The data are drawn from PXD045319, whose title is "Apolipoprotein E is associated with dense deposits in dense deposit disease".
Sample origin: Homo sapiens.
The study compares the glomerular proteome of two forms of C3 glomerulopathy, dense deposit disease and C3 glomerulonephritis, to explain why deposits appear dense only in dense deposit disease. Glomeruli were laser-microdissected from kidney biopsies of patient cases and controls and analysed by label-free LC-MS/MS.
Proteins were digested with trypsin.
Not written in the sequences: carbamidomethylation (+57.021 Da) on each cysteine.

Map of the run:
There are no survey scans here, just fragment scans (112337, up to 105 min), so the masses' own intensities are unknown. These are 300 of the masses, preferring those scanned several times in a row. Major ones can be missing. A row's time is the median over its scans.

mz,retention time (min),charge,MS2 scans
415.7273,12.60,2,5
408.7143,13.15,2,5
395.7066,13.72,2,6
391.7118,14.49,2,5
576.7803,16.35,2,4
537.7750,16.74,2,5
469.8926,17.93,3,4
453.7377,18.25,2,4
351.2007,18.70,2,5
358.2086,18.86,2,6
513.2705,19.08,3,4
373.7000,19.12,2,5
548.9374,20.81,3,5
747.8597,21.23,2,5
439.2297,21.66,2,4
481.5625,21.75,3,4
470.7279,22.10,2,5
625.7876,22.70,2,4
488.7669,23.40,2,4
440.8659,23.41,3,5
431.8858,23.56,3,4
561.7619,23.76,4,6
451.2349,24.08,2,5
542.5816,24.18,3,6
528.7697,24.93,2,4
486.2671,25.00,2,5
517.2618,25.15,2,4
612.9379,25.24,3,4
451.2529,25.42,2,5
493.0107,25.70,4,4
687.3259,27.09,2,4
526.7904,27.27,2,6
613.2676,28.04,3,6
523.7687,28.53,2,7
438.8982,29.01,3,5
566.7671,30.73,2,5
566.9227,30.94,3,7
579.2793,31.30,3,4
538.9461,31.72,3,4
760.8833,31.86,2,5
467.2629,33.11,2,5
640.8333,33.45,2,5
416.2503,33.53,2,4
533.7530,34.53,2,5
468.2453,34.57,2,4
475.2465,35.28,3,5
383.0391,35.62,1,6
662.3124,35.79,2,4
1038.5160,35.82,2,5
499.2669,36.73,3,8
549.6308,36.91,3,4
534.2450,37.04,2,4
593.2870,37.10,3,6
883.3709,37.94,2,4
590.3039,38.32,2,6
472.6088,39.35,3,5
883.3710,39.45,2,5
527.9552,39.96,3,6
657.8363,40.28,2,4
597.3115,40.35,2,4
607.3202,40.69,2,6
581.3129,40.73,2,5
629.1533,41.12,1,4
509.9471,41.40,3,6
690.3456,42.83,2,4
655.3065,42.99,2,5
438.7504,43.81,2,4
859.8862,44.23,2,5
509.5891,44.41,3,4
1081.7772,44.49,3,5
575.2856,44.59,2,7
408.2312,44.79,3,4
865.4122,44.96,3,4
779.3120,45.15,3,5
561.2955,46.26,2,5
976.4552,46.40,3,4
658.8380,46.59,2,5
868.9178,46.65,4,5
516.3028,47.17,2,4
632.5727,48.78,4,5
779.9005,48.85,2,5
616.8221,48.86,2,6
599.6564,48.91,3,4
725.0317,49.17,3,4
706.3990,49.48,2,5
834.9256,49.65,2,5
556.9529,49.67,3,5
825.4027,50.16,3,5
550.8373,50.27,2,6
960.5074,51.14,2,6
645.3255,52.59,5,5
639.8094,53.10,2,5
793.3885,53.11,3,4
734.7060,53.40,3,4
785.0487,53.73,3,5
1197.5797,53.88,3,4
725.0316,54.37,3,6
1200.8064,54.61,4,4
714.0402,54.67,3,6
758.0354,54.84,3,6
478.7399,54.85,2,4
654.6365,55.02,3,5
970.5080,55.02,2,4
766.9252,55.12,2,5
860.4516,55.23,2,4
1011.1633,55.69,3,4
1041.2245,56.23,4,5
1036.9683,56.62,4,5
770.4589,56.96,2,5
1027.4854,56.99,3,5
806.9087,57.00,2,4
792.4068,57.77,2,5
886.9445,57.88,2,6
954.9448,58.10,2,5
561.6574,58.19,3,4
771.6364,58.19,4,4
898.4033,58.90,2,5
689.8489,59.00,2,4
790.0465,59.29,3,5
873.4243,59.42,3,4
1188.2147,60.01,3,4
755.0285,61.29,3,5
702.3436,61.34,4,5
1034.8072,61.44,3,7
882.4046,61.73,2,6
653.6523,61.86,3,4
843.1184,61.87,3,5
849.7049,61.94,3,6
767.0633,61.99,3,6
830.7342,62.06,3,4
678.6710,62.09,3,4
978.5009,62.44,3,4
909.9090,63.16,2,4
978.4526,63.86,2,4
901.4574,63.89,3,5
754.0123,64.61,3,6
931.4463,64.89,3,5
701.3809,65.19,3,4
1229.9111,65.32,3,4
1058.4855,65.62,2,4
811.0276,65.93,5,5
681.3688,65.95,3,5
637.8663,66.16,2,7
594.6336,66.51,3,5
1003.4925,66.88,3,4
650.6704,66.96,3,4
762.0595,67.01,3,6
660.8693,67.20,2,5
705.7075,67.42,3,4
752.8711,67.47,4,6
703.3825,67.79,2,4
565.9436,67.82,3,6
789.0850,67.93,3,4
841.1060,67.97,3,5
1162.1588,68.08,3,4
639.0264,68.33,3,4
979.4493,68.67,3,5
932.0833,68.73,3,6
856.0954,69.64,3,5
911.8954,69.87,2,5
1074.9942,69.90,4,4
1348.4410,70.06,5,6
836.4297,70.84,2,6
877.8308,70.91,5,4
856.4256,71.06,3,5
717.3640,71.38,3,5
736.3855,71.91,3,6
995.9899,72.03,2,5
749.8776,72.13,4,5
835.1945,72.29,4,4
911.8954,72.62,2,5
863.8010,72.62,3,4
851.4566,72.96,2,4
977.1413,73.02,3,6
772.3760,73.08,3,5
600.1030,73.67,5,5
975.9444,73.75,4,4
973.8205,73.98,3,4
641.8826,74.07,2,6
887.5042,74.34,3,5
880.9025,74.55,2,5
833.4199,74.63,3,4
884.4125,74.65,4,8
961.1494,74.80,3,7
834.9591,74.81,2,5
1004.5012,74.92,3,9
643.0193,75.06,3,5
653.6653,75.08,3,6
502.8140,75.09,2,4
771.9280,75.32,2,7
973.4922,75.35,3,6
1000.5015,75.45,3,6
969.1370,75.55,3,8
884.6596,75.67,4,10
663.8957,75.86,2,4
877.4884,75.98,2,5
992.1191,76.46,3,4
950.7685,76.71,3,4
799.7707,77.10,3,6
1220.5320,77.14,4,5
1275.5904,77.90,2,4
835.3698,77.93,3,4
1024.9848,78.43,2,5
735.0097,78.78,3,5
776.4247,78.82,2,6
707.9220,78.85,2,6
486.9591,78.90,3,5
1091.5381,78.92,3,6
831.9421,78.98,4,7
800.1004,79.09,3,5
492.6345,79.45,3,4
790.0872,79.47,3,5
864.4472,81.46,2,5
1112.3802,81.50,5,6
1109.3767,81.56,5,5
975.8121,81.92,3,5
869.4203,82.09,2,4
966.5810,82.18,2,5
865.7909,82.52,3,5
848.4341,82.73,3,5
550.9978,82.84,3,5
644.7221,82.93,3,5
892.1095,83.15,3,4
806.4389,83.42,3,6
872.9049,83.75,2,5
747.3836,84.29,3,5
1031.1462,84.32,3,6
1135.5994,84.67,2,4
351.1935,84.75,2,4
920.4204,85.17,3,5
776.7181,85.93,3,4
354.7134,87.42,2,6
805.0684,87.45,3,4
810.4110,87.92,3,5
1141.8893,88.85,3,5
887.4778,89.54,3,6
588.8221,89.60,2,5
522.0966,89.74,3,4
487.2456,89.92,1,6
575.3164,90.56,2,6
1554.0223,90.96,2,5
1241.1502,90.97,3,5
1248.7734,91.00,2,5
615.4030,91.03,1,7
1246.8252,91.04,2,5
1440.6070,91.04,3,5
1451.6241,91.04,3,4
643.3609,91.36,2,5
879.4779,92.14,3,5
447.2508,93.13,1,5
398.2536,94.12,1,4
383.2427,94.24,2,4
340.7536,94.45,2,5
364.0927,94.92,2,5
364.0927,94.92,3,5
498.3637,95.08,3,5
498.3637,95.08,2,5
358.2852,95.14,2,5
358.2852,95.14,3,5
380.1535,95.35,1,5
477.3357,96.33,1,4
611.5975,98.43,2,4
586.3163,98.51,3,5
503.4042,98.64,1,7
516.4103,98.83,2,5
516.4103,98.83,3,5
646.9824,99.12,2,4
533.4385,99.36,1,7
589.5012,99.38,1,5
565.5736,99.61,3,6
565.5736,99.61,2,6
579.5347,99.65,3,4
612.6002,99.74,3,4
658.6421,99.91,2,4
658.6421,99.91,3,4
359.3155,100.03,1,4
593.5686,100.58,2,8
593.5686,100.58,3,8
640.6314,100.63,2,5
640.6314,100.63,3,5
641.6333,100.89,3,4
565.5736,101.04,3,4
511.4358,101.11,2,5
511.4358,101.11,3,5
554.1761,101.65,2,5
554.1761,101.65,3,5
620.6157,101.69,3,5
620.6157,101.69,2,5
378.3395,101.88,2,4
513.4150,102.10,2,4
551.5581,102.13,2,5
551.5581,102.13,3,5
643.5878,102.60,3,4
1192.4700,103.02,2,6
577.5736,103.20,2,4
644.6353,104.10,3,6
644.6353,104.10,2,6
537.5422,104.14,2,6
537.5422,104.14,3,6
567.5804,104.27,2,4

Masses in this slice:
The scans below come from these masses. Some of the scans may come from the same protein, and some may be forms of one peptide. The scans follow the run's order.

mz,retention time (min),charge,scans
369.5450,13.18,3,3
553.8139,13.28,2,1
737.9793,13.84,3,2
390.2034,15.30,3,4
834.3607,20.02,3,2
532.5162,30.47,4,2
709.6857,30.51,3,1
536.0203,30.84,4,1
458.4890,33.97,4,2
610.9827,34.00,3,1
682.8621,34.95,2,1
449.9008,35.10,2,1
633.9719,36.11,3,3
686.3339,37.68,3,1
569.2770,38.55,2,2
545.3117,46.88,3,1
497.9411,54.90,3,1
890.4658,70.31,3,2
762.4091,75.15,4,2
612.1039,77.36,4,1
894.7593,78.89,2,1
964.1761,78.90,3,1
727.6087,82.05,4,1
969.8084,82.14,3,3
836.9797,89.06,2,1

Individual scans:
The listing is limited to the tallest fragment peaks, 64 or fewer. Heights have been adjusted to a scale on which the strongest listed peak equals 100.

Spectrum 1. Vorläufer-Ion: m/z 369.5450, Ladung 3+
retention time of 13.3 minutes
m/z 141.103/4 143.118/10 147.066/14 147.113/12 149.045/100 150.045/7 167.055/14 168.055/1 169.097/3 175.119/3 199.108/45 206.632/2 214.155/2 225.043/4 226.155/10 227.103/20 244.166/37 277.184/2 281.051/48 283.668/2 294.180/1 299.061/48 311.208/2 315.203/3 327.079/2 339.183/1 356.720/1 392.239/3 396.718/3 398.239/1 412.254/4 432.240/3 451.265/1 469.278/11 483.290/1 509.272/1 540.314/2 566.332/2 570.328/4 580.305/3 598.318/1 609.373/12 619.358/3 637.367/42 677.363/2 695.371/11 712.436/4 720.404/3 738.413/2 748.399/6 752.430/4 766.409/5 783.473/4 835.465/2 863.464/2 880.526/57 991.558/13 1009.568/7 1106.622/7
Ion assignments: nothing assigned
Match: no reliable match

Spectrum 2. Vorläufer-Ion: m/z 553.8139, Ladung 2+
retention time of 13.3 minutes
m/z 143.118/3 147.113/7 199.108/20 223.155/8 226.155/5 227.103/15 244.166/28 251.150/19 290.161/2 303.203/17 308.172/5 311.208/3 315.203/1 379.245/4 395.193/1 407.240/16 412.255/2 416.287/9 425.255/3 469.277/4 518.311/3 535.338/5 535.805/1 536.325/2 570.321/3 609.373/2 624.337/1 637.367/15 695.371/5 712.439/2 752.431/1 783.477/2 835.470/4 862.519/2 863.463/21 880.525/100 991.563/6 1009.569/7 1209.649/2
Ion assignments: nothing assigned
Match: no peptide assigned

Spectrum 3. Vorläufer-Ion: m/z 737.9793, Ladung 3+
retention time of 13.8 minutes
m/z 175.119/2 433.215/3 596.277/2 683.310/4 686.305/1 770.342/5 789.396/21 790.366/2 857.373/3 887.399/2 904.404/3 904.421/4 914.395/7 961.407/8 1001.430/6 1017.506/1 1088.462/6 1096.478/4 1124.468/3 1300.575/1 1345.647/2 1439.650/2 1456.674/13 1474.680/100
Ion assignments: 175.119 y1 +R, 433.215 y5, 596.277 y6 +Y, 683.310 y7 +S, 770.342 y8 +S, 857.373 y9 +S, 914.395 y10 +G, 1001.430 y11 +S, 1088.462 y12 +S, 961.407 b13, 1124.468 b14 +Y, 1096.478 a14
Match: GGSGGRGSSSGGGYSSGSSSYGSGGR - 90%
Protein: Keratin, type II cytoskeletal 2 epidermal (KRT2, P35908) (or a close relative), a common contaminant

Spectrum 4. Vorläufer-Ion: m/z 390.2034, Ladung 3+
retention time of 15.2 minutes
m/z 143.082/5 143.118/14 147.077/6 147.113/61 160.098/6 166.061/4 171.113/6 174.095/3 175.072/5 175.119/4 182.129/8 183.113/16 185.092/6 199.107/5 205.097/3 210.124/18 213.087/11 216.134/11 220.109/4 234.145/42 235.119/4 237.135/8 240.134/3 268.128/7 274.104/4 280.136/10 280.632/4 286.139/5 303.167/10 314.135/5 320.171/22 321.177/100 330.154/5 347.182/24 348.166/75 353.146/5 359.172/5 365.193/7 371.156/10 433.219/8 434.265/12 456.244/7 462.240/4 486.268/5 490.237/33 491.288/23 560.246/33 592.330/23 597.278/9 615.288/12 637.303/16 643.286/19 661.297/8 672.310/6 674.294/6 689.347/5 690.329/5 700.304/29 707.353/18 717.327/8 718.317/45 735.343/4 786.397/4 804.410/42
Ion assignments: 147.113 y1 +K, 234.145 y2 +S, 321.177 y3 +S, 434.265 y4 +I, 491.288 y5 +G, 592.330 y6 +T, 707.353 y7 +D, 804.410 y8 +P, 365.193 b3 +QVH, 735.343 b7, 216.134 y2-H2O, 303.167 y3-H2O, 689.347 y7-H2O, 690.329 y7-NH3, 786.397 y8-H2O, 210.124 b2-H2O, 347.182 b3-H2O, 348.166 b3-NH3, 174.095 b3-H2O^2, 560.246 b5-NH3, 280.136 b5-H2O^2, 661.297 b6-NH3, 717.327 b7-H2O, 718.317 b7-NH3, 359.172 b7-H2O^2, 143.118 internal GI-CO, 147.077 internal SS-CO, 171.113 internal GI, 175.072 internal SS, 185.092 internal PD-CO, 213.087 internal PD, 235.119 internal HP, 237.135 internal VH, 274.104 internal DTG, 314.135 internal PDT, 371.156 internal PDTG
Match: QVHPDTGISSK - 99%
Protein: Histone H2B type 1-H (H2BC9, Q93079) (or a close relative)

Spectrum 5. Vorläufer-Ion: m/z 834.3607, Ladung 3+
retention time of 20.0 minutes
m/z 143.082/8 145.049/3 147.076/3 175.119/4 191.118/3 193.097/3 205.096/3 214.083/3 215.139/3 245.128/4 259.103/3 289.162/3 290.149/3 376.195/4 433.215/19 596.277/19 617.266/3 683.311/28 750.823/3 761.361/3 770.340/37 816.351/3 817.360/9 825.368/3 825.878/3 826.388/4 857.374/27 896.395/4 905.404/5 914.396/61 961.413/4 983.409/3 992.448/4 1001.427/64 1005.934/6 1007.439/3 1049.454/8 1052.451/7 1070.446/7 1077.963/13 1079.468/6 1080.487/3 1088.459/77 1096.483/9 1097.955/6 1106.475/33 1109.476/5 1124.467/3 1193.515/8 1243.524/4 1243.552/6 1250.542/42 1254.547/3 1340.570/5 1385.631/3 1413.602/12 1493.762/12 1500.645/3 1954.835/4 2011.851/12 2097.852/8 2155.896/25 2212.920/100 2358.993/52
Compared with scan 3, this peptide measures about 289.14 Da heavier. Shared peaks include that scan's y5, y6, y7, y8, y9, y10, y11 and y12. Moved by the same mass: that scan's b13 to 1250.542 (b16 here), b14 to 1413.602 (b17 here).
Ion assignments: 175.119 y1 +R, 289.162 y3 +GG, 376.195 y4 +S, 433.215 y5 +G, 596.277 y6 +Y, 683.311 y7 +S, 770.340 y8 +S, 857.374 y9 +S, 914.396 y10 +G, 1001.427 y11 +S, 1088.459 y12 +S, 1005.934 y23^2, 2097.852 y24 +S, 1049.454 y24^2, 1077.963 y25^2 +G, 1106.475 y26^2 +G, 2358.993 y27 +F, 143.082 b2 +AA, 290.149 b3 +F, 761.361 b9, 992.448 b12 +GSS, 1079.468 b13 +S, 1193.515 b15 +GG, 1250.542 b16 +G, 1413.602 b17 +Y, 1500.645 b18 +S, 750.823 b18^2, 2212.920 b26, 896.395 y10-H2O, 983.409 y11-H2O, 1070.446 y12-H2O, 617.266 b16-NH3^2, 1097.955 b26-H2O^2, 205.096 internal FG, 259.103 internal GGSG
Match: AAFGGSGGRGSSSGGGYSSGSSSYGSGGR - 99%
Protein: Keratin, type II cytoskeletal 2 epidermal (KRT2, P35908) (or a close relative), a common contaminant

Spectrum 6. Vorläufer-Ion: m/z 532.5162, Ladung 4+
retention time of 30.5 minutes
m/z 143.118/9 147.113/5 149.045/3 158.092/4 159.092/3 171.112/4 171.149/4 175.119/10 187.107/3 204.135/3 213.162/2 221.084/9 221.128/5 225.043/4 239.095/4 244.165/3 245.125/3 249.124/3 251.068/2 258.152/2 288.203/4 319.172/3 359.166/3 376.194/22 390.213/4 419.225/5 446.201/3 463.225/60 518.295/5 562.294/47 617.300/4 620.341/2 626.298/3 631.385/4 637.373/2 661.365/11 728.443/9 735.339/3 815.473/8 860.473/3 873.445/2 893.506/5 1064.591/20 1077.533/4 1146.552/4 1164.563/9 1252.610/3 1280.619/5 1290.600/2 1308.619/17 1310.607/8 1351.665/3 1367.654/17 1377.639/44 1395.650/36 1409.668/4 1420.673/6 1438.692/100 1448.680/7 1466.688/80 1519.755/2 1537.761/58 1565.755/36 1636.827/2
Ion assignments: 175.119 y1 +R, 319.172 y3 +GS, 376.194 y4 +G, 463.225 y5 +S, 562.294 y6 +V, 661.365 y7 +V, 873.445 b10, 1077.533 b12 +GF, 1164.563 b13 +S, 626.298 b14^2 +S, 1308.619 b15 +G, 1395.650 b16 +S, 1466.688 b17 +A, 1565.755 b18 +V, 158.092 y1-NH3, 245.125 y2-NH3, 359.166 y4-NH3, 446.201 y5-NH3, 1146.552 b13-H2O, 617.300 b14-H2O^2, 1290.600 b15-H2O, 1377.639 b16-H2O, 1448.680 b17-H2O, 1280.619 a15, 1367.654 a16, 1438.692 a17, 1537.761 a18, 143.118 internal AV-CO, 171.112 internal AV, 187.107 internal VS
Match: GRGGGGGGFR[+14.0157]GFSSGSAVVSGGSR - 40%; else GR[+14.0157]GGGGGGFRGFSSGSAVVSGGSR - 40%
The fragments leave the site open.
Protein: Keratin, type II cytoskeletal 2 epidermal (KRT2, P35908) (or a close relative), a common contaminant

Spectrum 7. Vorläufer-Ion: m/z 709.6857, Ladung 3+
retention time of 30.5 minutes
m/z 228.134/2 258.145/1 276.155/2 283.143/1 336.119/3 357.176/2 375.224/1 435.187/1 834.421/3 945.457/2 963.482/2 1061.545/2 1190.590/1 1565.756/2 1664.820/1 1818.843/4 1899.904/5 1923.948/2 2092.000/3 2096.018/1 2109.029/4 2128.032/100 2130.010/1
Ion assignments: 963.482 y11, 1899.904 y22, 1565.756 b18, 1664.820 b19 +V, 945.457 y11-H2O
Match: GR[+14.0157]GGGGGGFRGFSSGSAVVSGGSR - 30%; else GRGGGGGGFR[+14.0157]GFSSGSAVVSGGSR - 5%
The fragments leave the site open.
Protein: Keratin, type II cytoskeletal 2 epidermal (KRT2, P35908) (or a close relative), a common contaminant, if the peptide is right

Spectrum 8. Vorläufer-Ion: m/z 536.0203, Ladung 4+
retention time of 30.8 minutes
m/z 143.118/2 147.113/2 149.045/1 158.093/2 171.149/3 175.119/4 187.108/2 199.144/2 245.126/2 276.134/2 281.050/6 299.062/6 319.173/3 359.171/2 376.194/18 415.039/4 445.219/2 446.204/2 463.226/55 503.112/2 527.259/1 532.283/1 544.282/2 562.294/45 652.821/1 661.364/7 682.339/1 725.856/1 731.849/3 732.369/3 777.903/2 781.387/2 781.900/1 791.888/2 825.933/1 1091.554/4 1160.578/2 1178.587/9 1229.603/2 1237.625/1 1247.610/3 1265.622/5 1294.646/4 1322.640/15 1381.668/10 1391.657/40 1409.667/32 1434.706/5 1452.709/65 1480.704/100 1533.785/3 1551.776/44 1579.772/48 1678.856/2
Ion assignments: 175.119 y1 +R, 319.173 y3 +GS, 376.194 y4 +G, 463.226 y5 +S, 562.294 y6 +V, 661.364 y7 +V, 359.171 b9^2, 1091.554 b12 +R[+14.0157]GF, 1178.587 b13 +S, 1265.622 b14 +S, 1322.640 b15 +G, 1409.667 b16 +S, 1480.704 b17 +A, 1579.772 b18 +V, 527.259 b18^3, 1678.856 b19 +V, 158.093 y1-NH3, 245.126 y2-NH3, 445.219 y5-H2O, 446.204 y5-NH3, 544.282 y6-H2O, 1160.578 b13-H2O, 1247.610 b14-H2O, 652.821 b15-H2O^2, 1391.657 b16-H2O, 731.849 b17-H2O^2, 781.387 b18-H2O^2, 1237.625 a14, 1294.646 a15, 1381.668 a16, 1452.709 a17, 1551.776 a18, 171.149 internal VV-CO, 187.108 internal VS, 199.144 internal VV
Match: GR[+14.0157]GGGGGGFR[+14.0157]GFSSGSAVVSGGSR - 70%
Protein: Keratin, type II cytoskeletal 2 epidermal (KRT2, P35908) (or a close relative), a common contaminant, if the peptide is right

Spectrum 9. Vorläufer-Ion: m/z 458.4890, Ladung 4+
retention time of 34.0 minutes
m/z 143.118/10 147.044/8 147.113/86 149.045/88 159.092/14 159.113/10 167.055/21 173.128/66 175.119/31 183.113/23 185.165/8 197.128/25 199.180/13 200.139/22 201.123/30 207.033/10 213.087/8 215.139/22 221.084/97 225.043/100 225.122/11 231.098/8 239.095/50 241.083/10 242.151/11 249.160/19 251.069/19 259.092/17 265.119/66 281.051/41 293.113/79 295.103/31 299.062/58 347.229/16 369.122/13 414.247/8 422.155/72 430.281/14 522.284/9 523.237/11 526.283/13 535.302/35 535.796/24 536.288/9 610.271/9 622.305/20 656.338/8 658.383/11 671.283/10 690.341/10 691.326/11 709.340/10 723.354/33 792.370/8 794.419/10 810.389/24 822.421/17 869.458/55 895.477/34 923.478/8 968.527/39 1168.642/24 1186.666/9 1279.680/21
Ion assignments: 147.113 y1 +K, 347.229 y3 +SL, 656.338 y6 +HGD, 869.458 y8 +GR, 968.527 y9 +V, 1168.642 y11 +VT, 293.113 b2 +YE, 422.155 b3 +E, 794.419 y7-H2O, 526.283 y10-H2O^2, 1279.680 y12-NH3, 265.119 a2, 414.247 internal TVGR
Match: YEELQVTVGRHGDSLK - 99%
Protein: Keratin, type II cytoskeletal 2 epidermal (KRT2, P35908) (or a close relative), a common contaminant

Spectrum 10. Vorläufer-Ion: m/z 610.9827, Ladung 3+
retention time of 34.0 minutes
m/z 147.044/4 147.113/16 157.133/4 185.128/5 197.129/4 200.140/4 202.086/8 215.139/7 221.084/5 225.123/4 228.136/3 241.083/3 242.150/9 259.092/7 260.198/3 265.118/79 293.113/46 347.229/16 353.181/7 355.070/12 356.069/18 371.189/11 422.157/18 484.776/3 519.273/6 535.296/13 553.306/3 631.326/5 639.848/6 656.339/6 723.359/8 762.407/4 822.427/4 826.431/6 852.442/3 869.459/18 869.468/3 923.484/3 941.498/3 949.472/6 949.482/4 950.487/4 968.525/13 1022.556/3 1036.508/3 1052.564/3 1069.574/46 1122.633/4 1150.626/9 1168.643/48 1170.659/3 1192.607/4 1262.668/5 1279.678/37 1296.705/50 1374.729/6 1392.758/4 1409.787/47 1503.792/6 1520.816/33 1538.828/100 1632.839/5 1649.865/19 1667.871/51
The same neutral mass as scan 9, in a different charge state and at about the same time. Shared peaks include scan 9's b2, b3, y1, y3, y6, y8, y9 and y11.
Ion assignments: 147.113 y1 +K, 260.198 y2 +L, 347.229 y3 +S, 519.273 y5 +GD, 656.339 y6 +H, 869.459 y8 +GR, 968.525 y9 +V, 1069.574 y10 +T, 535.296 y10^2, 1168.643 y11 +V, 1296.705 y12 +Q, 1409.787 y13 +L, 1538.828 y14 +E, 1667.871 y15 +E, 293.113 b2 +YE, 422.157 b3 +E, 852.442 y8-NH3, 1150.626 y11-H2O, 1279.678 y12-NH3, 639.848 y12-H2O^2, 1392.758 y13-NH3, 1520.816 y14-H2O, 1649.865 y15-H2O, 265.118 a2, 200.140 internal QV-CO, 228.136 internal QV, 241.083 internal EE-H2O, 242.150 internal LQ, 259.092 internal EE
Match: YEELQVTVGRHGDSLK - 99%
Protein: Keratin, type II cytoskeletal 2 epidermal (KRT2, P35908) (or a close relative), a common contaminant

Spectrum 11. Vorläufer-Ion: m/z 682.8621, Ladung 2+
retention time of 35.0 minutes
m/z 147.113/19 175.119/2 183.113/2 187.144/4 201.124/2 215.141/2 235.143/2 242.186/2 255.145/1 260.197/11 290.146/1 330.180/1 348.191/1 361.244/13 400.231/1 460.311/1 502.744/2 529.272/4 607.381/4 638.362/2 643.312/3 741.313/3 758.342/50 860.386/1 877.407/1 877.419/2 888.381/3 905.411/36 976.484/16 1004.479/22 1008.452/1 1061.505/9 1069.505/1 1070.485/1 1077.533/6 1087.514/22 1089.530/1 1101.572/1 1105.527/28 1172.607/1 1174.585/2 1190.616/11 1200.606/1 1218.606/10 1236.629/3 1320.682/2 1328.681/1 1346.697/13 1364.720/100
Ion assignments: 147.113 y1 +K, 260.197 y2 +L, 361.244 y3 +T, 460.311 y4 +V, 607.381 y5 +F, 400.231 b4, 529.272 b5 +E, 643.312 b6 +N, 758.342 b7 +D, 905.411 b8 +F, 1004.479 b9 +V, 502.744 b9^2, 1105.527 b10 +T, 1218.606 b11 +L, 242.186 y2-H2O, 741.313 b7-NH3, 888.381 b8-NH3, 1087.514 b10-H2O, 1200.606 b11-H2O, 877.419 a8, 976.484 a9, 1077.533 a10, 1190.616 a11, 1364.720 parent, 183.113 internal VT-H2O, 187.144 internal TL-CO, 201.124 internal VT, 215.141 internal TL, 330.180 internal FVT-H2O, 348.191 internal FVT
Match: RTAAENDFVTLK - 99%
Protein: Keratin, type II cytoskeletal 2 epidermal (KRT2, P35908) (or a close relative), a common contaminant

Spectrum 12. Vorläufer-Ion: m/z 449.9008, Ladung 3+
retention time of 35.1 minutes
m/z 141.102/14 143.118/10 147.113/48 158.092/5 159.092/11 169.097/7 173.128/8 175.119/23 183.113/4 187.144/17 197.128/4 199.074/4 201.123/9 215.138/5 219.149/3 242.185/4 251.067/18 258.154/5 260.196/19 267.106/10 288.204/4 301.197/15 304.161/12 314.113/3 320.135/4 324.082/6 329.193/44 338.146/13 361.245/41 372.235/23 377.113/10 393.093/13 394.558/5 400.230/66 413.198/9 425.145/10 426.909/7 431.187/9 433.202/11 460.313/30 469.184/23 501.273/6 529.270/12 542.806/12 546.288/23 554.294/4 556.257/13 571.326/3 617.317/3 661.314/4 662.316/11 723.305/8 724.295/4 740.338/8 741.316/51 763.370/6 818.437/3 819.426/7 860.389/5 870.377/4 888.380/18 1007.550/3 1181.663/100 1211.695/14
Against scan 11, this peptide measures about 17.03 Da lighter. Shared peaks include scan 11's b4, b5, y1, y2, y3 and y4. Shifted by that mass: that scan's b7 to 741.316, b8 to 888.380.
Ion assignments: 147.113 y1 +K, 260.196 y2 +L, 361.245 y3 +T, 460.313 y4 +V, 819.426 y7 +N[-17.0265]DF, 258.154 b2 +RT, 329.193 b3 +A, 400.230 b4 +A, 529.270 b5 +E, 741.316 b7 +N[-17.0265]D, 888.380 b8 +F, 242.185 y2-H2O, 723.305 b7-H2O, 724.295 b7-NH3, 870.377 b8-H2O, 301.197 a3, 372.235 a4, 860.389 a8, 173.128 internal VT-CO, 183.113 internal VT-H2O, 187.144 internal TL-CO, 197.128 internal TL-H2O, 201.123 internal VT, 215.138 internal TL
Match: RTAAEN[-17.0265]DFVTLK - 75%
Protein: Keratin, type II cytoskeletal 2 epidermal (KRT2, P35908) (or a close relative), a common contaminant, if the peptide is right

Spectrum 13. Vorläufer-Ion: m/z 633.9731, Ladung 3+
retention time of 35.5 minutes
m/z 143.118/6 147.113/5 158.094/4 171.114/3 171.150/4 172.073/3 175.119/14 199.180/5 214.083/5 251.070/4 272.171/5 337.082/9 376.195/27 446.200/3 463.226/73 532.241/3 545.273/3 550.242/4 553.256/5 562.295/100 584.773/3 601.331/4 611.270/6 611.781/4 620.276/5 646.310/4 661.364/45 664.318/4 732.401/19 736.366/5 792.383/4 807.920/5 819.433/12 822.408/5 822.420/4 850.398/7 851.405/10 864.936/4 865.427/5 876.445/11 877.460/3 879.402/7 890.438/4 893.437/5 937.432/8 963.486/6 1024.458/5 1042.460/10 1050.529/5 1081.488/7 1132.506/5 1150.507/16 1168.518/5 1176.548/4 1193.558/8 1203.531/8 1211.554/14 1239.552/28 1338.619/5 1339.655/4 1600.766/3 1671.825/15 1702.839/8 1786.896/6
Ion assignments: 175.119 y1 +R, 376.195 y4 +GGS, 463.226 y5 +S, 562.295 y6 +V, 661.364 y7 +V, 732.401 y8 +A, 819.433 y9 +S, 963.486 y11 +SG, 1050.529 y12 +S, 1671.825 y18, 893.437 y20^2 +GG, 172.073 b3 +GGG, 646.310 b8, 850.398 b10 +GF, 937.432 b11 +S, 1024.458 b12 +S, 1081.488 b13 +G, 1168.518 b14 +S, 1239.552 b15 +A, 620.276 b15^2, 1338.619 b16 +V, 158.094 y1-NH3, 446.200 y5-NH3, 545.273 y6-NH3, 532.241 b13-H2O^2, 1150.507 b14-H2O, 611.270 b15-H2O^2, 1211.554 a15, 143.118 internal AV-CO, 171.114 internal AV
Match: GGGGGGFRGFSSGSAVVSGGSR - 99%
Protein: Keratin, type II cytoskeletal 2 epidermal (KRT2, P35908) (or a close relative), a common contaminant

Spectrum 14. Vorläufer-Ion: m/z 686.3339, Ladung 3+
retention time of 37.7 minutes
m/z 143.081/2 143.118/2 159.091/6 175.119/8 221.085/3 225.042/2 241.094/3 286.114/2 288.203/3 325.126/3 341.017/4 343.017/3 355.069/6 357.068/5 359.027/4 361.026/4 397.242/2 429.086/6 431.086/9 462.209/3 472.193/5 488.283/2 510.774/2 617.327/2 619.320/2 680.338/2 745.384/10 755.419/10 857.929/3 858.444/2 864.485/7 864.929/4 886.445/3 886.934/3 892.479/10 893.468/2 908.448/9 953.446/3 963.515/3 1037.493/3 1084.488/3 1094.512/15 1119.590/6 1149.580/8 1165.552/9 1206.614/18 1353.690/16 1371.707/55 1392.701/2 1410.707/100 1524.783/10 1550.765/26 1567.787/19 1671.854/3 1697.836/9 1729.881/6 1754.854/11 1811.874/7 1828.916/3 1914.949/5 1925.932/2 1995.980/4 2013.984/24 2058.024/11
Ion assignments: 175.119 y1 +R, 619.320 y6, 1119.590 y12, 1206.614 y13 +S, 1353.690 y14 +F, 1410.707 y15 +G, 1567.787 y16 +R[+0.9840], 857.929 y17^2 +F, 886.445 y18^2 +G, 1828.916 y19 +G, 286.114 b5, 1392.701 y15-H2O, 1550.765 y16-NH3, 1697.836 y17-NH3, 1754.854 y18-NH3, 1811.874 y19-NH3, 1925.932 y21-NH3, 325.126 b6-H2O, 472.193 b7-H2O, 680.338 parent-H2O^3
Match: GGGGGGFR[+0.9840]GFSSGSAVVSGGSRR - 40%
Protein: Keratin, type II cytoskeletal 2 epidermal (KRT2, P35908) (or a close relative), a common contaminant, if the peptide is right

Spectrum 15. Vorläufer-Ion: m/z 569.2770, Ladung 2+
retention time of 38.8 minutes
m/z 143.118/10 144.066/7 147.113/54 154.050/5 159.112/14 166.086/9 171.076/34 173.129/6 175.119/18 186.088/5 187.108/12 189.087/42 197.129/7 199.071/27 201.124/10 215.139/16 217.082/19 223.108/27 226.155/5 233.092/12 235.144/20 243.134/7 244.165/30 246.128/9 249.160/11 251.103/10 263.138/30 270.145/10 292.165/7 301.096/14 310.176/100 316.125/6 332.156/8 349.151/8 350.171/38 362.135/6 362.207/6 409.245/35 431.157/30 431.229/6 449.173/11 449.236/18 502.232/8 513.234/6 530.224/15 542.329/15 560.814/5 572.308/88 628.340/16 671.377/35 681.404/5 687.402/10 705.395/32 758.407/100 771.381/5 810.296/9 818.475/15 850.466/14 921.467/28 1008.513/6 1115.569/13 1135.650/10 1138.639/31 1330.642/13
Ion assignments: 147.113 y1 +K, 310.176 y2 +Y, 409.245 y3 +V, 572.308 y4 +Y, 671.377 y5 +V, 758.407 y6 +S, 921.467 y7 +Y, 1008.513 y8 +S, 217.082 b2 +ES, 292.165 y2-H2O, 199.071 b2-H2O, 362.135 b3-H2O, 189.087 a2, 159.112 internal SV-CO, 187.108 internal SV, 223.108 internal SY-CO, 233.092 internal SY-H2O, 235.144 internal VY-CO, 251.103 internal SY, 263.138 internal VY, 350.171 internal YSV, 362.207 internal VYV, 513.234 internal YSVY
Match: ESYSVYVYK - 99%
Protein: Histone H2B type 1-H (H2BC9, Q93079) (or a close relative)

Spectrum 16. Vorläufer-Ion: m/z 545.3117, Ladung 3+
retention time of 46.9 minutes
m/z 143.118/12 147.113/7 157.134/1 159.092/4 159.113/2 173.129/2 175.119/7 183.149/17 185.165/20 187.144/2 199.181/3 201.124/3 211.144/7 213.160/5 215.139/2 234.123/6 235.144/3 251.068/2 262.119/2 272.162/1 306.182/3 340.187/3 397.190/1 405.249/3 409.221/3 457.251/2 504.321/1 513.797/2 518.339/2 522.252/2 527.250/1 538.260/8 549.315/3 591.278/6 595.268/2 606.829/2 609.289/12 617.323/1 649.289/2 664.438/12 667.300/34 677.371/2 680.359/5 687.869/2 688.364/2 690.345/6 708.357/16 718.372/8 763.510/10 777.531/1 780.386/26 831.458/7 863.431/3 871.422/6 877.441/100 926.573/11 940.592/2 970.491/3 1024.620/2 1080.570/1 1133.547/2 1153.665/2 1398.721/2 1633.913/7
Ion assignments: 147.113 y1 +K, 664.438 y5, 763.510 y6 +V, 926.573 y7 +Y, 272.162 b2 +K[+14.0157]E, 522.252 b4 +SY, 609.289 b5 +S, 708.357 b6 +V, 871.422 b7 +Y, 970.491 b8 +V, 1133.547 b9 +Y, 687.869 b11^2 +K[+14.0157]V, 591.278 b5-H2O, 690.345 b6-H2O, 680.359 a6, 1633.913 parent, 405.249 internal VYK[+14.0157], 504.321 internal VYK[+14.0157]V
Match: K[+14.0157]ESYSVYVYK[+14.0157]VLK - 90%
Protein: Histone H2B type 1-H (H2BC9, Q93079) (or a close relative)

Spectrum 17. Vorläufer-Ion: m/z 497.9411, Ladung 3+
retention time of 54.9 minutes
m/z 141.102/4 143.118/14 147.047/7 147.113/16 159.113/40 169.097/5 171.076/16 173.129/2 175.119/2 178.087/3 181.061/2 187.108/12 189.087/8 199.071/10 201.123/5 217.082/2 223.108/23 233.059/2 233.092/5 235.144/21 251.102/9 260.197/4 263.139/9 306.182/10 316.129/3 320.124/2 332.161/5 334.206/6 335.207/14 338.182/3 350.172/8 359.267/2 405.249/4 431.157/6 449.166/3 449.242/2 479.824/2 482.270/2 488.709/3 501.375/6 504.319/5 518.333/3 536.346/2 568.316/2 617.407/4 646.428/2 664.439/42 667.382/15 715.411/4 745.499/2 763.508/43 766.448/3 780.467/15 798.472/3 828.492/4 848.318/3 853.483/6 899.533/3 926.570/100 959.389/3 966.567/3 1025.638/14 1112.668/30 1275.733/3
Relative to scan 16, the neutral mass is about 142.11 Da lighter. Recurring here: scan 16's y1, y5, y6 and y7.
Ion assignments: 147.113 y1 +K, 260.197 y2 +L, 359.267 y3 +V, 501.375 y4 +K[+14.0157], 664.439 y5 +Y, 763.508 y6 +V, 926.570 y7 +Y, 1025.638 y8 +V, 1112.668 y9 +S, 1275.733 y10 +Y, 217.082 b2 +ES, 199.071 b2-H2O, 449.166 b4-H2O, 189.087 a2, 159.113 internal SV-CO, 169.097 internal SV-H2O, 187.108 internal SV, 223.108 internal SY-CO, 233.092 internal SY-H2O, 235.144 internal VY-CO, 251.102 internal SY, 263.139 internal VY, 306.182 internal YK[+14.0157], 332.161 internal YSV-H2O, 350.172 internal YSV, 405.249 internal VYK[+14.0157], 449.242 internal SVYV, 504.319 internal VYK[+14.0157]V, 518.333 internal YK[+14.0157]VL, 568.316 internal YVYK[+14.0157]
Match: ESYSVYVYK[+14.0157]VLK - 90%
Protein: Histone H2B type 1-H (H2BC9, Q93079) (or a close relative)

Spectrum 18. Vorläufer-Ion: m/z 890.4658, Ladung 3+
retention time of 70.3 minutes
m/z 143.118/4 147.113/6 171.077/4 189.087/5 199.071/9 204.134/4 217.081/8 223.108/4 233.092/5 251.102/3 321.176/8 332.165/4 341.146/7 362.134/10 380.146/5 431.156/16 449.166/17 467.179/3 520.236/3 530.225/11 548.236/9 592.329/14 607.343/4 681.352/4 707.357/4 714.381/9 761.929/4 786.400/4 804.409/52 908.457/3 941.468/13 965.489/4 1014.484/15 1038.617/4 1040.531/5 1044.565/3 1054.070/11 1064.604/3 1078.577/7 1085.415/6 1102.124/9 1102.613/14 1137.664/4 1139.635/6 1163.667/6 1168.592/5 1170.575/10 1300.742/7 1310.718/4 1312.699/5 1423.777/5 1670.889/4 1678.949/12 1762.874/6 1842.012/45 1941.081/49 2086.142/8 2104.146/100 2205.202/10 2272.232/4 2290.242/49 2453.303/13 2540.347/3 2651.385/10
Ion assignments: 147.113 y1 +K, 321.176 y3 +SS, 592.329 y6 +TGI, 707.357 y7 +D, 804.409 y8 +P, 941.468 y9 +H, 1040.531 y10 +V, 1168.592 y11 +Q, 1678.949 y15, 1842.012 y16 +Y, 1941.081 y17 +V, 2104.146 y18 +Y, 2290.242 y20 +SV, 2453.303 y21 +Y, 2540.347 y22 +S, 217.081 b2 +ES, 380.146 b3 +Y, 467.179 b4 +S, 786.400 y8-H2O, 2086.142 y18-H2O, 2272.232 y20-H2O, 199.071 b2-H2O, 362.134 b3-H2O, 449.166 b4-H2O, 548.236 b5-H2O, 189.087 a2, 223.108 internal SY-CO, 233.092 internal SY-H2O, 251.102 internal SY, 143.118 imm(K(ac))
Match: ESYSVYVYK[+42.0106]VLKQVHPDTGISSK - 45%; else ESYSVYVYKVLK[+42.0106]QVHPDTGISSK - 40%
The fragments leave the site open.
Protein: Histone H2B type 1-H (H2BC9, Q93079) (or a close relative)

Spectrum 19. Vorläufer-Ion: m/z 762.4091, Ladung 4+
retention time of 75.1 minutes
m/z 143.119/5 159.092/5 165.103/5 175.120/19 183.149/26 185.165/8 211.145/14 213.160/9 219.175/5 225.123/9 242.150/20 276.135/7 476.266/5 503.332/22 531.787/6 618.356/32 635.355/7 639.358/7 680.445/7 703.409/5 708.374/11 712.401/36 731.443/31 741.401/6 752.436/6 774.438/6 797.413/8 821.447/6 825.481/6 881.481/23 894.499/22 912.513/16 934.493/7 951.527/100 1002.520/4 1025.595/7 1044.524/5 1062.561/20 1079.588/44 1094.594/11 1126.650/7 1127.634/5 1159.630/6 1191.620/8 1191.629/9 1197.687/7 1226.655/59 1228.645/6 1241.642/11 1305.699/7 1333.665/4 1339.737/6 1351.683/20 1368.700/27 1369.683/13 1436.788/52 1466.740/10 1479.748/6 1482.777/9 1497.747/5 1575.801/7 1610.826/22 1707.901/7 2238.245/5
Ion assignments: 175.120 y1 +R, 503.332 y4 +SLK, 618.356 y5 +D, 731.443 y6 +I, 894.499 y7 +Y, 951.527 y8 +G, 476.266 y8^2, 1079.588 y9 +Q, 1226.655 y10 +F, 1339.737 y11 +I, 1436.788 y12 +P, 242.150 b2 +LQ, 1044.524 b9, 1368.700 b12 +PIN, 741.401 b13^2 +L, 1610.826 b14 +E, 1707.901 b15 +P, 934.493 y8-NH3, 1062.561 y9-NH3, 531.787 y9-NH3^2, 225.123 b2-NH3, 1351.683 b12-NH3, 797.413 b14-NH3^2, 183.149 internal PI-CO, 211.145 internal PI, 276.135 internal FQ
Match: LQQM[+15.9949]NVGTRPINLEPIFQGYIDSLKR - 90%; else LQQMNVGTRP[+15.9949]INLEPIFQGYIDSLKR - 5%
The fragments leave the site open.
Protein: Keratin, type II cytoskeletal 2 epidermal (KRT2, P35908) (or a close relative), a common contaminant

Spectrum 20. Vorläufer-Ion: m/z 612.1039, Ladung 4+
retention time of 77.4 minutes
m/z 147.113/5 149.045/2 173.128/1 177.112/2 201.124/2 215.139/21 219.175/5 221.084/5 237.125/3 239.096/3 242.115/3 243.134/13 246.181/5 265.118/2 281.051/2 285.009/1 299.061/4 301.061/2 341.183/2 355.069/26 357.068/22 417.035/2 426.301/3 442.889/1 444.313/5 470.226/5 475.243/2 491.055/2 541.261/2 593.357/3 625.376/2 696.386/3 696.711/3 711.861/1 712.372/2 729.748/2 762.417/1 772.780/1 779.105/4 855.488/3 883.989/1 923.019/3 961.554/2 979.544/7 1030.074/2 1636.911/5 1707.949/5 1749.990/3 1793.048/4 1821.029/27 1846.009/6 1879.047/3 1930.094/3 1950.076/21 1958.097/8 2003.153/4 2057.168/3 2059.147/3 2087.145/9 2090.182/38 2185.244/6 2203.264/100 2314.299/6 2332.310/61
Ion assignments: 147.113 y1 +K, 246.181 y2 +V, 625.376 y16^3, 2003.153 y17 +E, 2090.182 y18 +S, 2203.264 y19 +I, 2332.310 y20 +E, 243.134 b2 +IE, 1749.990 b15, 1879.047 b16 +E, 2185.244 y19-H2O, 2314.299 y20-H2O, 215.139 a2, 173.128 internal IS-CO, 201.124 internal IS
Match: IEISELNRVIQRLQGEIAHVK - 90%
Protein: Keratin, type II cytoskeletal 2 epidermal (KRT2, P35908) (or a close relative), a common contaminant

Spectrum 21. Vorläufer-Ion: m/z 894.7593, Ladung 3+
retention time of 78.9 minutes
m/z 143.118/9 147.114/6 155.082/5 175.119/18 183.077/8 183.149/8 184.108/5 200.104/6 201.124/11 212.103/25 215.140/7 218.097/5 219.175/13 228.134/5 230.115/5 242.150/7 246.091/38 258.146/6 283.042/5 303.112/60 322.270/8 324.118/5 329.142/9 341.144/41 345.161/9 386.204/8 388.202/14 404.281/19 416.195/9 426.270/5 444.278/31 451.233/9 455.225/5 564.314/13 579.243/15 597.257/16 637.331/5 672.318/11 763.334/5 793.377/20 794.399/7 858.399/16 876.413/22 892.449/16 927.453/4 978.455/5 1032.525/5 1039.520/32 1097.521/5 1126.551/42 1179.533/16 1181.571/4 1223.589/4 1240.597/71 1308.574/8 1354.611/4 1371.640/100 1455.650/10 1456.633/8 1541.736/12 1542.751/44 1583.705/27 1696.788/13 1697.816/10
Ion assignments: 175.119 y1 +R, 451.233 y3 +FE, 564.314 y4 +I, 793.377 y6 +ND, 892.449 y7 +V, 1039.520 y8 +F, 1126.551 y9 +S, 1240.597 y10 +N, 1371.640 y11 +M, 1541.736 y13 +GI, 1354.611 y11-NH3, 258.146 internal GIS, 329.142 internal VND, 416.195 internal GIMN
Match: HPDTGISSKAM[+15.9949]GIMNSFVNDIFER - 75%; else HP[+15.9949]DTGISSKAMGIMNSFVNDIFER - 15%
The fragments leave the site open.
Protein: Histone H2B type 1-H (H2BC9, Q93079) (or a close relative)

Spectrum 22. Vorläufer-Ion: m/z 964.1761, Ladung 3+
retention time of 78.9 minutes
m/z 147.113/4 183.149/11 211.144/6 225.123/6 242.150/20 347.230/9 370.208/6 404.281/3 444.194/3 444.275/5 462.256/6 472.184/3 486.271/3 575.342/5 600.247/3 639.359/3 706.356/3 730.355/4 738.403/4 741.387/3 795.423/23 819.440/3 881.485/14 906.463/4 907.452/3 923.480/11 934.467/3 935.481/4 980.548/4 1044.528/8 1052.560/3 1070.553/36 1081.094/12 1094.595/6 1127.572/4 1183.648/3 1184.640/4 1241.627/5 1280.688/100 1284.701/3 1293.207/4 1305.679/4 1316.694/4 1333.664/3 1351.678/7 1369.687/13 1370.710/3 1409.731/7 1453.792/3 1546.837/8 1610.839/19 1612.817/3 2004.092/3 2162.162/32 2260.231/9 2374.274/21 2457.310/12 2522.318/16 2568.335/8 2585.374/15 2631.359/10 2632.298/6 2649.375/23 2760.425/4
Against scan 19, the neutral mass is about 156.10 Da lighter. Shared peaks include scan 19's b2, b9 and b14. Moved by the same mass: scan 19's y4 to 347.230 (y3 here), y5 to 462.256 (y4 here), y6 to 575.342 (y5 here), y7 to 738.403 (y6 here), y8 to 795.423 (y7 here).
Ion assignments: 147.113 y1 +K, 347.230 y3 +SL, 462.256 y4 +D, 575.342 y5 +I, 738.403 y6 +Y, 795.423 y7 +G, 923.480 y8 +Q, 1070.553 y9 +F, 1183.648 y10 +I, 1280.688 y11 +P, 1409.731 y12 +E, 1081.094 y19^2, 2260.231 y20 +V, 2374.274 y21 +N, 2649.375 y23 +QM[+15.9949], 242.150 b2 +LQ, 370.208 b3 +Q, 730.355 b6 +M[+15.9949]NV, 1044.528 b9 +GTR, 1610.839 b14, 906.463 y8-NH3, 2457.310 y22-CH4SO, 2585.374 y23-CH4SO, 2760.425 y24-NH3, 225.123 b2-NH3, 1351.678 b12-NH3, 1546.837 b14-CH4SO, 183.149 internal PI-CO, 211.144 internal PI, 486.271 internal PIFQ, 706.356 internal PIFQGY
Match: LQQM[+15.9949]NVGTRPINLEPIFQGYIDSLK - 99%
Protein: Keratin, type II cytoskeletal 2 epidermal (KRT2, P35908) (or a close relative), a common contaminant

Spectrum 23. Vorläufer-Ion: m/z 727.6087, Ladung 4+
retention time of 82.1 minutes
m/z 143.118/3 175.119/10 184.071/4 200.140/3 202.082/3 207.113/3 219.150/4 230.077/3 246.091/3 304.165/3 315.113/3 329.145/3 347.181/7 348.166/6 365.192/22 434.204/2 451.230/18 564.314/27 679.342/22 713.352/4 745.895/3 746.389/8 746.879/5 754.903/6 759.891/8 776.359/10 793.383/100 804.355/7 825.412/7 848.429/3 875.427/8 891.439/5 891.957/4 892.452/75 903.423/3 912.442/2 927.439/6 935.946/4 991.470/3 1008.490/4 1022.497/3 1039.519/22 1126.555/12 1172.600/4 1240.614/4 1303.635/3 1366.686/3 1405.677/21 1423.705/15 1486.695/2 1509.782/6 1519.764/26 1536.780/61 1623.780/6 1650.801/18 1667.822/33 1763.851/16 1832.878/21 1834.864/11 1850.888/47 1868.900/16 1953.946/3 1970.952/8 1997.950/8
Ion assignments: 175.119 y1 +R, 304.165 y2 +E, 451.230 y3 +F, 564.314 y4 +I, 679.342 y5 +D, 793.383 y6 +N, 892.452 y7 +V, 1039.519 y8 +F, 1126.555 y9 +S, 365.192 b3 +QVH, 848.429 b8, 1022.497 b10 +SS, 1366.686 b13 +K[+14.0157]AM, 1423.705 b14 +G, 1536.780 b15 +I, 1667.822 b16 +M, 891.439 b17^2 +N, 1868.900 b18 +S, 1008.490 b19^2 +F, 434.204 y3-NH3, 776.359 y6-NH3, 875.427 y7-NH3, 347.181 b3-H2O, 348.166 b3-NH3, 1405.677 b14-H2O, 1519.764 b15-NH3, 759.891 b15-H2O^2, 1650.801 b16-NH3, 825.412 b16-H2O^2, 1763.851 b17-H2O, 1850.888 b18-H2O, 1997.950 b19-H2O, 200.140 a2, 184.071 internal NS-H2O, 202.082 internal NS, 230.077 internal ND, 246.091 internal MN, 329.145 internal VND
Match: QVHPDTGISSK[+14.0157]AMGIMNSFVNDIFER - 85%
Protein: Histone H2B type 1-H (H2BC9, Q93079) (or a close relative)

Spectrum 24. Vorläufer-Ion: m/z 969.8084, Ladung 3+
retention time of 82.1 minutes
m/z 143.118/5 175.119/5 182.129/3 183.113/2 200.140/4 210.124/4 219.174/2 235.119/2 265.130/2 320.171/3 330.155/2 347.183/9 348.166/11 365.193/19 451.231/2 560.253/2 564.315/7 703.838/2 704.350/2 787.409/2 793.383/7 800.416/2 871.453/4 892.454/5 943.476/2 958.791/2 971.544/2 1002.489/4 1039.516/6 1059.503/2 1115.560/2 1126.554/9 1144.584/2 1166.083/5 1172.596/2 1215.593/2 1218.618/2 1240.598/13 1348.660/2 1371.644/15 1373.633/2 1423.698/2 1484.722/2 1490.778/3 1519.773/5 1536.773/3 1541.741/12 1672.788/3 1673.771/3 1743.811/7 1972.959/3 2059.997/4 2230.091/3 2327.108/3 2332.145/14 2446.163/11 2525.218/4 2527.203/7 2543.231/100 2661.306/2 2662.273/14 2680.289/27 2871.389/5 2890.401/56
Same neutral mass as scan 23, in a different charge state and at about the same time. Shared peaks include scan 23's b15, y1, y3, y4, y6, y7, y8 and y9.
Ion assignments: 175.119 y1 +R, 451.231 y3 +FE, 564.315 y4 +I, 793.383 y6 +ND, 892.454 y7 +V, 1039.516 y8 +F, 1126.554 y9 +S, 1240.598 y10 +N, 1371.644 y11 +M, 1484.722 y12 +I, 1541.741 y13 +G, 1672.788 y14 +M, 1743.811 y15 +A, 943.476 y16^2 +K[+14.0157], 1972.959 y17 +S, 2059.997 y18 +S, 2230.091 y20 +GI, 1115.560 y20^2, 1166.083 y21^2 +T, 2446.163 y22 +D, 2543.231 y23 +P, 2680.289 y24 +H, 365.193 b3 +QVH, 1423.698 b14, 1536.773 b15 +I, 2525.218 y23-H2O, 2662.273 y24-H2O, 210.124 b2-H2O, 347.183 b3-H2O, 348.166 b3-NH3, 560.253 b5-NH3, 1218.618 b12-NH3, 1348.660 b13-H2O, 703.838 b14-NH3^2, 1519.773 b15-NH3, 2327.108 b22-NH3, 200.140 a2, 235.119 internal HP
Match: QVHPDTGISSK[+14.0157]AMGIMNSFVNDIFER - 90%
Protein: Histone H2B type 1-H (H2BC9, Q93079) (or a close relative)

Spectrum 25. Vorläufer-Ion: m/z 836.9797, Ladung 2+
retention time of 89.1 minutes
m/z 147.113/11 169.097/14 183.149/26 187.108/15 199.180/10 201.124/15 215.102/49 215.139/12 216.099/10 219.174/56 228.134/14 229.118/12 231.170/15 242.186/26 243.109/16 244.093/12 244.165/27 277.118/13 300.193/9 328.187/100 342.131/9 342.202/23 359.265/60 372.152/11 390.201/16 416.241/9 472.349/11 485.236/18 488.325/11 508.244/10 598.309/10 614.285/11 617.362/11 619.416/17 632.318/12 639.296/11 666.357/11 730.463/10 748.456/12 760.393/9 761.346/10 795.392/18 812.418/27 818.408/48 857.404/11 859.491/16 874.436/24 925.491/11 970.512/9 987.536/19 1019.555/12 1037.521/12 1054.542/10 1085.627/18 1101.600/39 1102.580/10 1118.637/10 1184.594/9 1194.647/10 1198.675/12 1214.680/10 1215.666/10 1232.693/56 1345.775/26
Ion assignments: 231.170 y2 +VL, 359.265 y3 +K, 472.349 y4 +L, 619.416 y5 +F, 748.456 y6 +E, 1118.637 y9 +QEI, 1232.693 y10 +N, 1345.775 y11 +L, 215.102 b2 +VD, 328.187 b3 +L, 812.418 b7, 925.491 b8 +I, 1054.542 b9 +E, 1214.680 y10-H2O, 1215.666 y10-NH3, 795.392 b7-NH3, 1037.521 b9-NH3, 1184.594 b10-NH3, 187.108 a2, 300.193 a3, 201.124 internal DL-CO, 228.134 internal LN, 229.118 internal DL, 242.186 internal LK, 243.109 internal NQ, 277.118 internal EF, 342.202 internal DLL, 372.152 internal NQE, 390.201 internal IEF, 485.236 internal LNQE, 488.325 internal FLKV
Match: VDLLNQEIEFLKVL - 99%
Protein: Keratin, type II cytoskeletal 2 epidermal (KRT2, P35908) (or a close relative), a common contaminant

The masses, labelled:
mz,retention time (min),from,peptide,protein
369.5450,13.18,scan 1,unassigned,-
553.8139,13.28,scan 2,unassigned,-
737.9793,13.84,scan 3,GGSGGRGSSSGGGYSSGSSSYGSGGR,"KRT2 (or a close relative), a contaminant"
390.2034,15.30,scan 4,QVHPDTGISSK,H2BC9 (or a close relative)
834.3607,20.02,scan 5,AAFGGSGGRGSSSGGGYSSGSSSYGSGGR,"KRT2 (or a close relative), a contaminant"
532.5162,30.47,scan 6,GRGGGGGGFR[+14.0157]GFSSGSAVVSGGSR (site uncertain),"KRT2 (or a close relative), a contaminant"
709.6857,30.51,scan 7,GR[+14.0157]GGGGGGFRGFSSGSAVVSGGSR (only a guess),"KRT2 (or a close relative), a contaminant, if the peptide is right"
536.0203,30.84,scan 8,GR[+14.0157]GGGGGGFR[+14.0157]GFSSGSAVVSGGSR (uncertain),"KRT2 (or a close relative), a contaminant, if the peptide is right"
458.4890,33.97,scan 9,YEELQVTVGRHGDSLK,"KRT2 (or a close relative), a contaminant"
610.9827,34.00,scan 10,YEELQVTVGRHGDSLK,"KRT2 (or a close relative), a contaminant"
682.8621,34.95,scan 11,RTAAENDFVTLK,"KRT2 (or a close relative), a contaminant"
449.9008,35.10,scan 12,RTAAEN[-17.0265]DFVTLK (uncertain),"KRT2 (or a close relative), a contaminant, if the peptide is right"
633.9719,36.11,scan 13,GGGGGGFRGFSSGSAVVSGGSR,"KRT2 (or a close relative), a contaminant"
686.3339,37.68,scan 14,GGGGGGFR[+0.9840]GFSSGSAVVSGGSRR (only a guess),"KRT2 (or a close relative), a contaminant, if the peptide is right"
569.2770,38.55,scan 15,ESYSVYVYK,H2BC9 (or a close relative)
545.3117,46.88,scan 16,K[+14.0157]ESYSVYVYK[+14.0157]VLK,H2BC9 (or a close relative)
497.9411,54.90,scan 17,ESYSVYVYK[+14.0157]VLK,H2BC9 (or a close relative)
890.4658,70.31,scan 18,ESYSVYVYK[+42.0106]VLKQVHPDTGISSK (site uncertain),H2BC9 (or a close relative)
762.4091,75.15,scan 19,LQQM[+15.9949]NVGTRPINLEPIFQGYIDSLKR (site uncertain),"KRT2 (or a close relative), a contaminant"
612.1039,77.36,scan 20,IEISELNRVIQRLQGEIAHVK,"KRT2 (or a close relative), a contaminant"
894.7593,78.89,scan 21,HPDTGISSKAM[+15.9949]GIMNSFVNDIFER (site uncertain),H2BC9 (or a close relative)
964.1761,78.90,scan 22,LQQM[+15.9949]NVGTRPINLEPIFQGYIDSLK,"KRT2 (or a close relative), a contaminant"
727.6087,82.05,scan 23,QVHPDTGISSK[+14.0157]AMGIMNSFVNDIFER,H2BC9 (or a close relative)
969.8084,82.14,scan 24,QVHPDTGISSK[+14.0157]AMGIMNSFVNDIFER,H2BC9 (or a close relative)
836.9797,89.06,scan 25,VDLLNQEIEFLKVL,"KRT2 (or a close relative), a contaminant"

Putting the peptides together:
- Scans 3, 5, 6, 9, 10, 11, 13, 19, 20, 22 and 25: 10 peptides of Keratin, type II cytoskeletal 2 epidermal (KRT2, P35908), a common contaminant. These scans cover residues 11-34, 213-238, 275-286, 303-316, 375-390, 394-414 and 516-544 of its 639 residues. Scans 7, 8, 12 and 14 may belong here too.
- Scans 4, 15, 16, 17, 18, 21, 23 and 24: 7 peptides of Histone H2B type 1-H (H2BC9, Q93079). These scans cover residues 35-73 of its 126 residues. Each could also come from a close relative.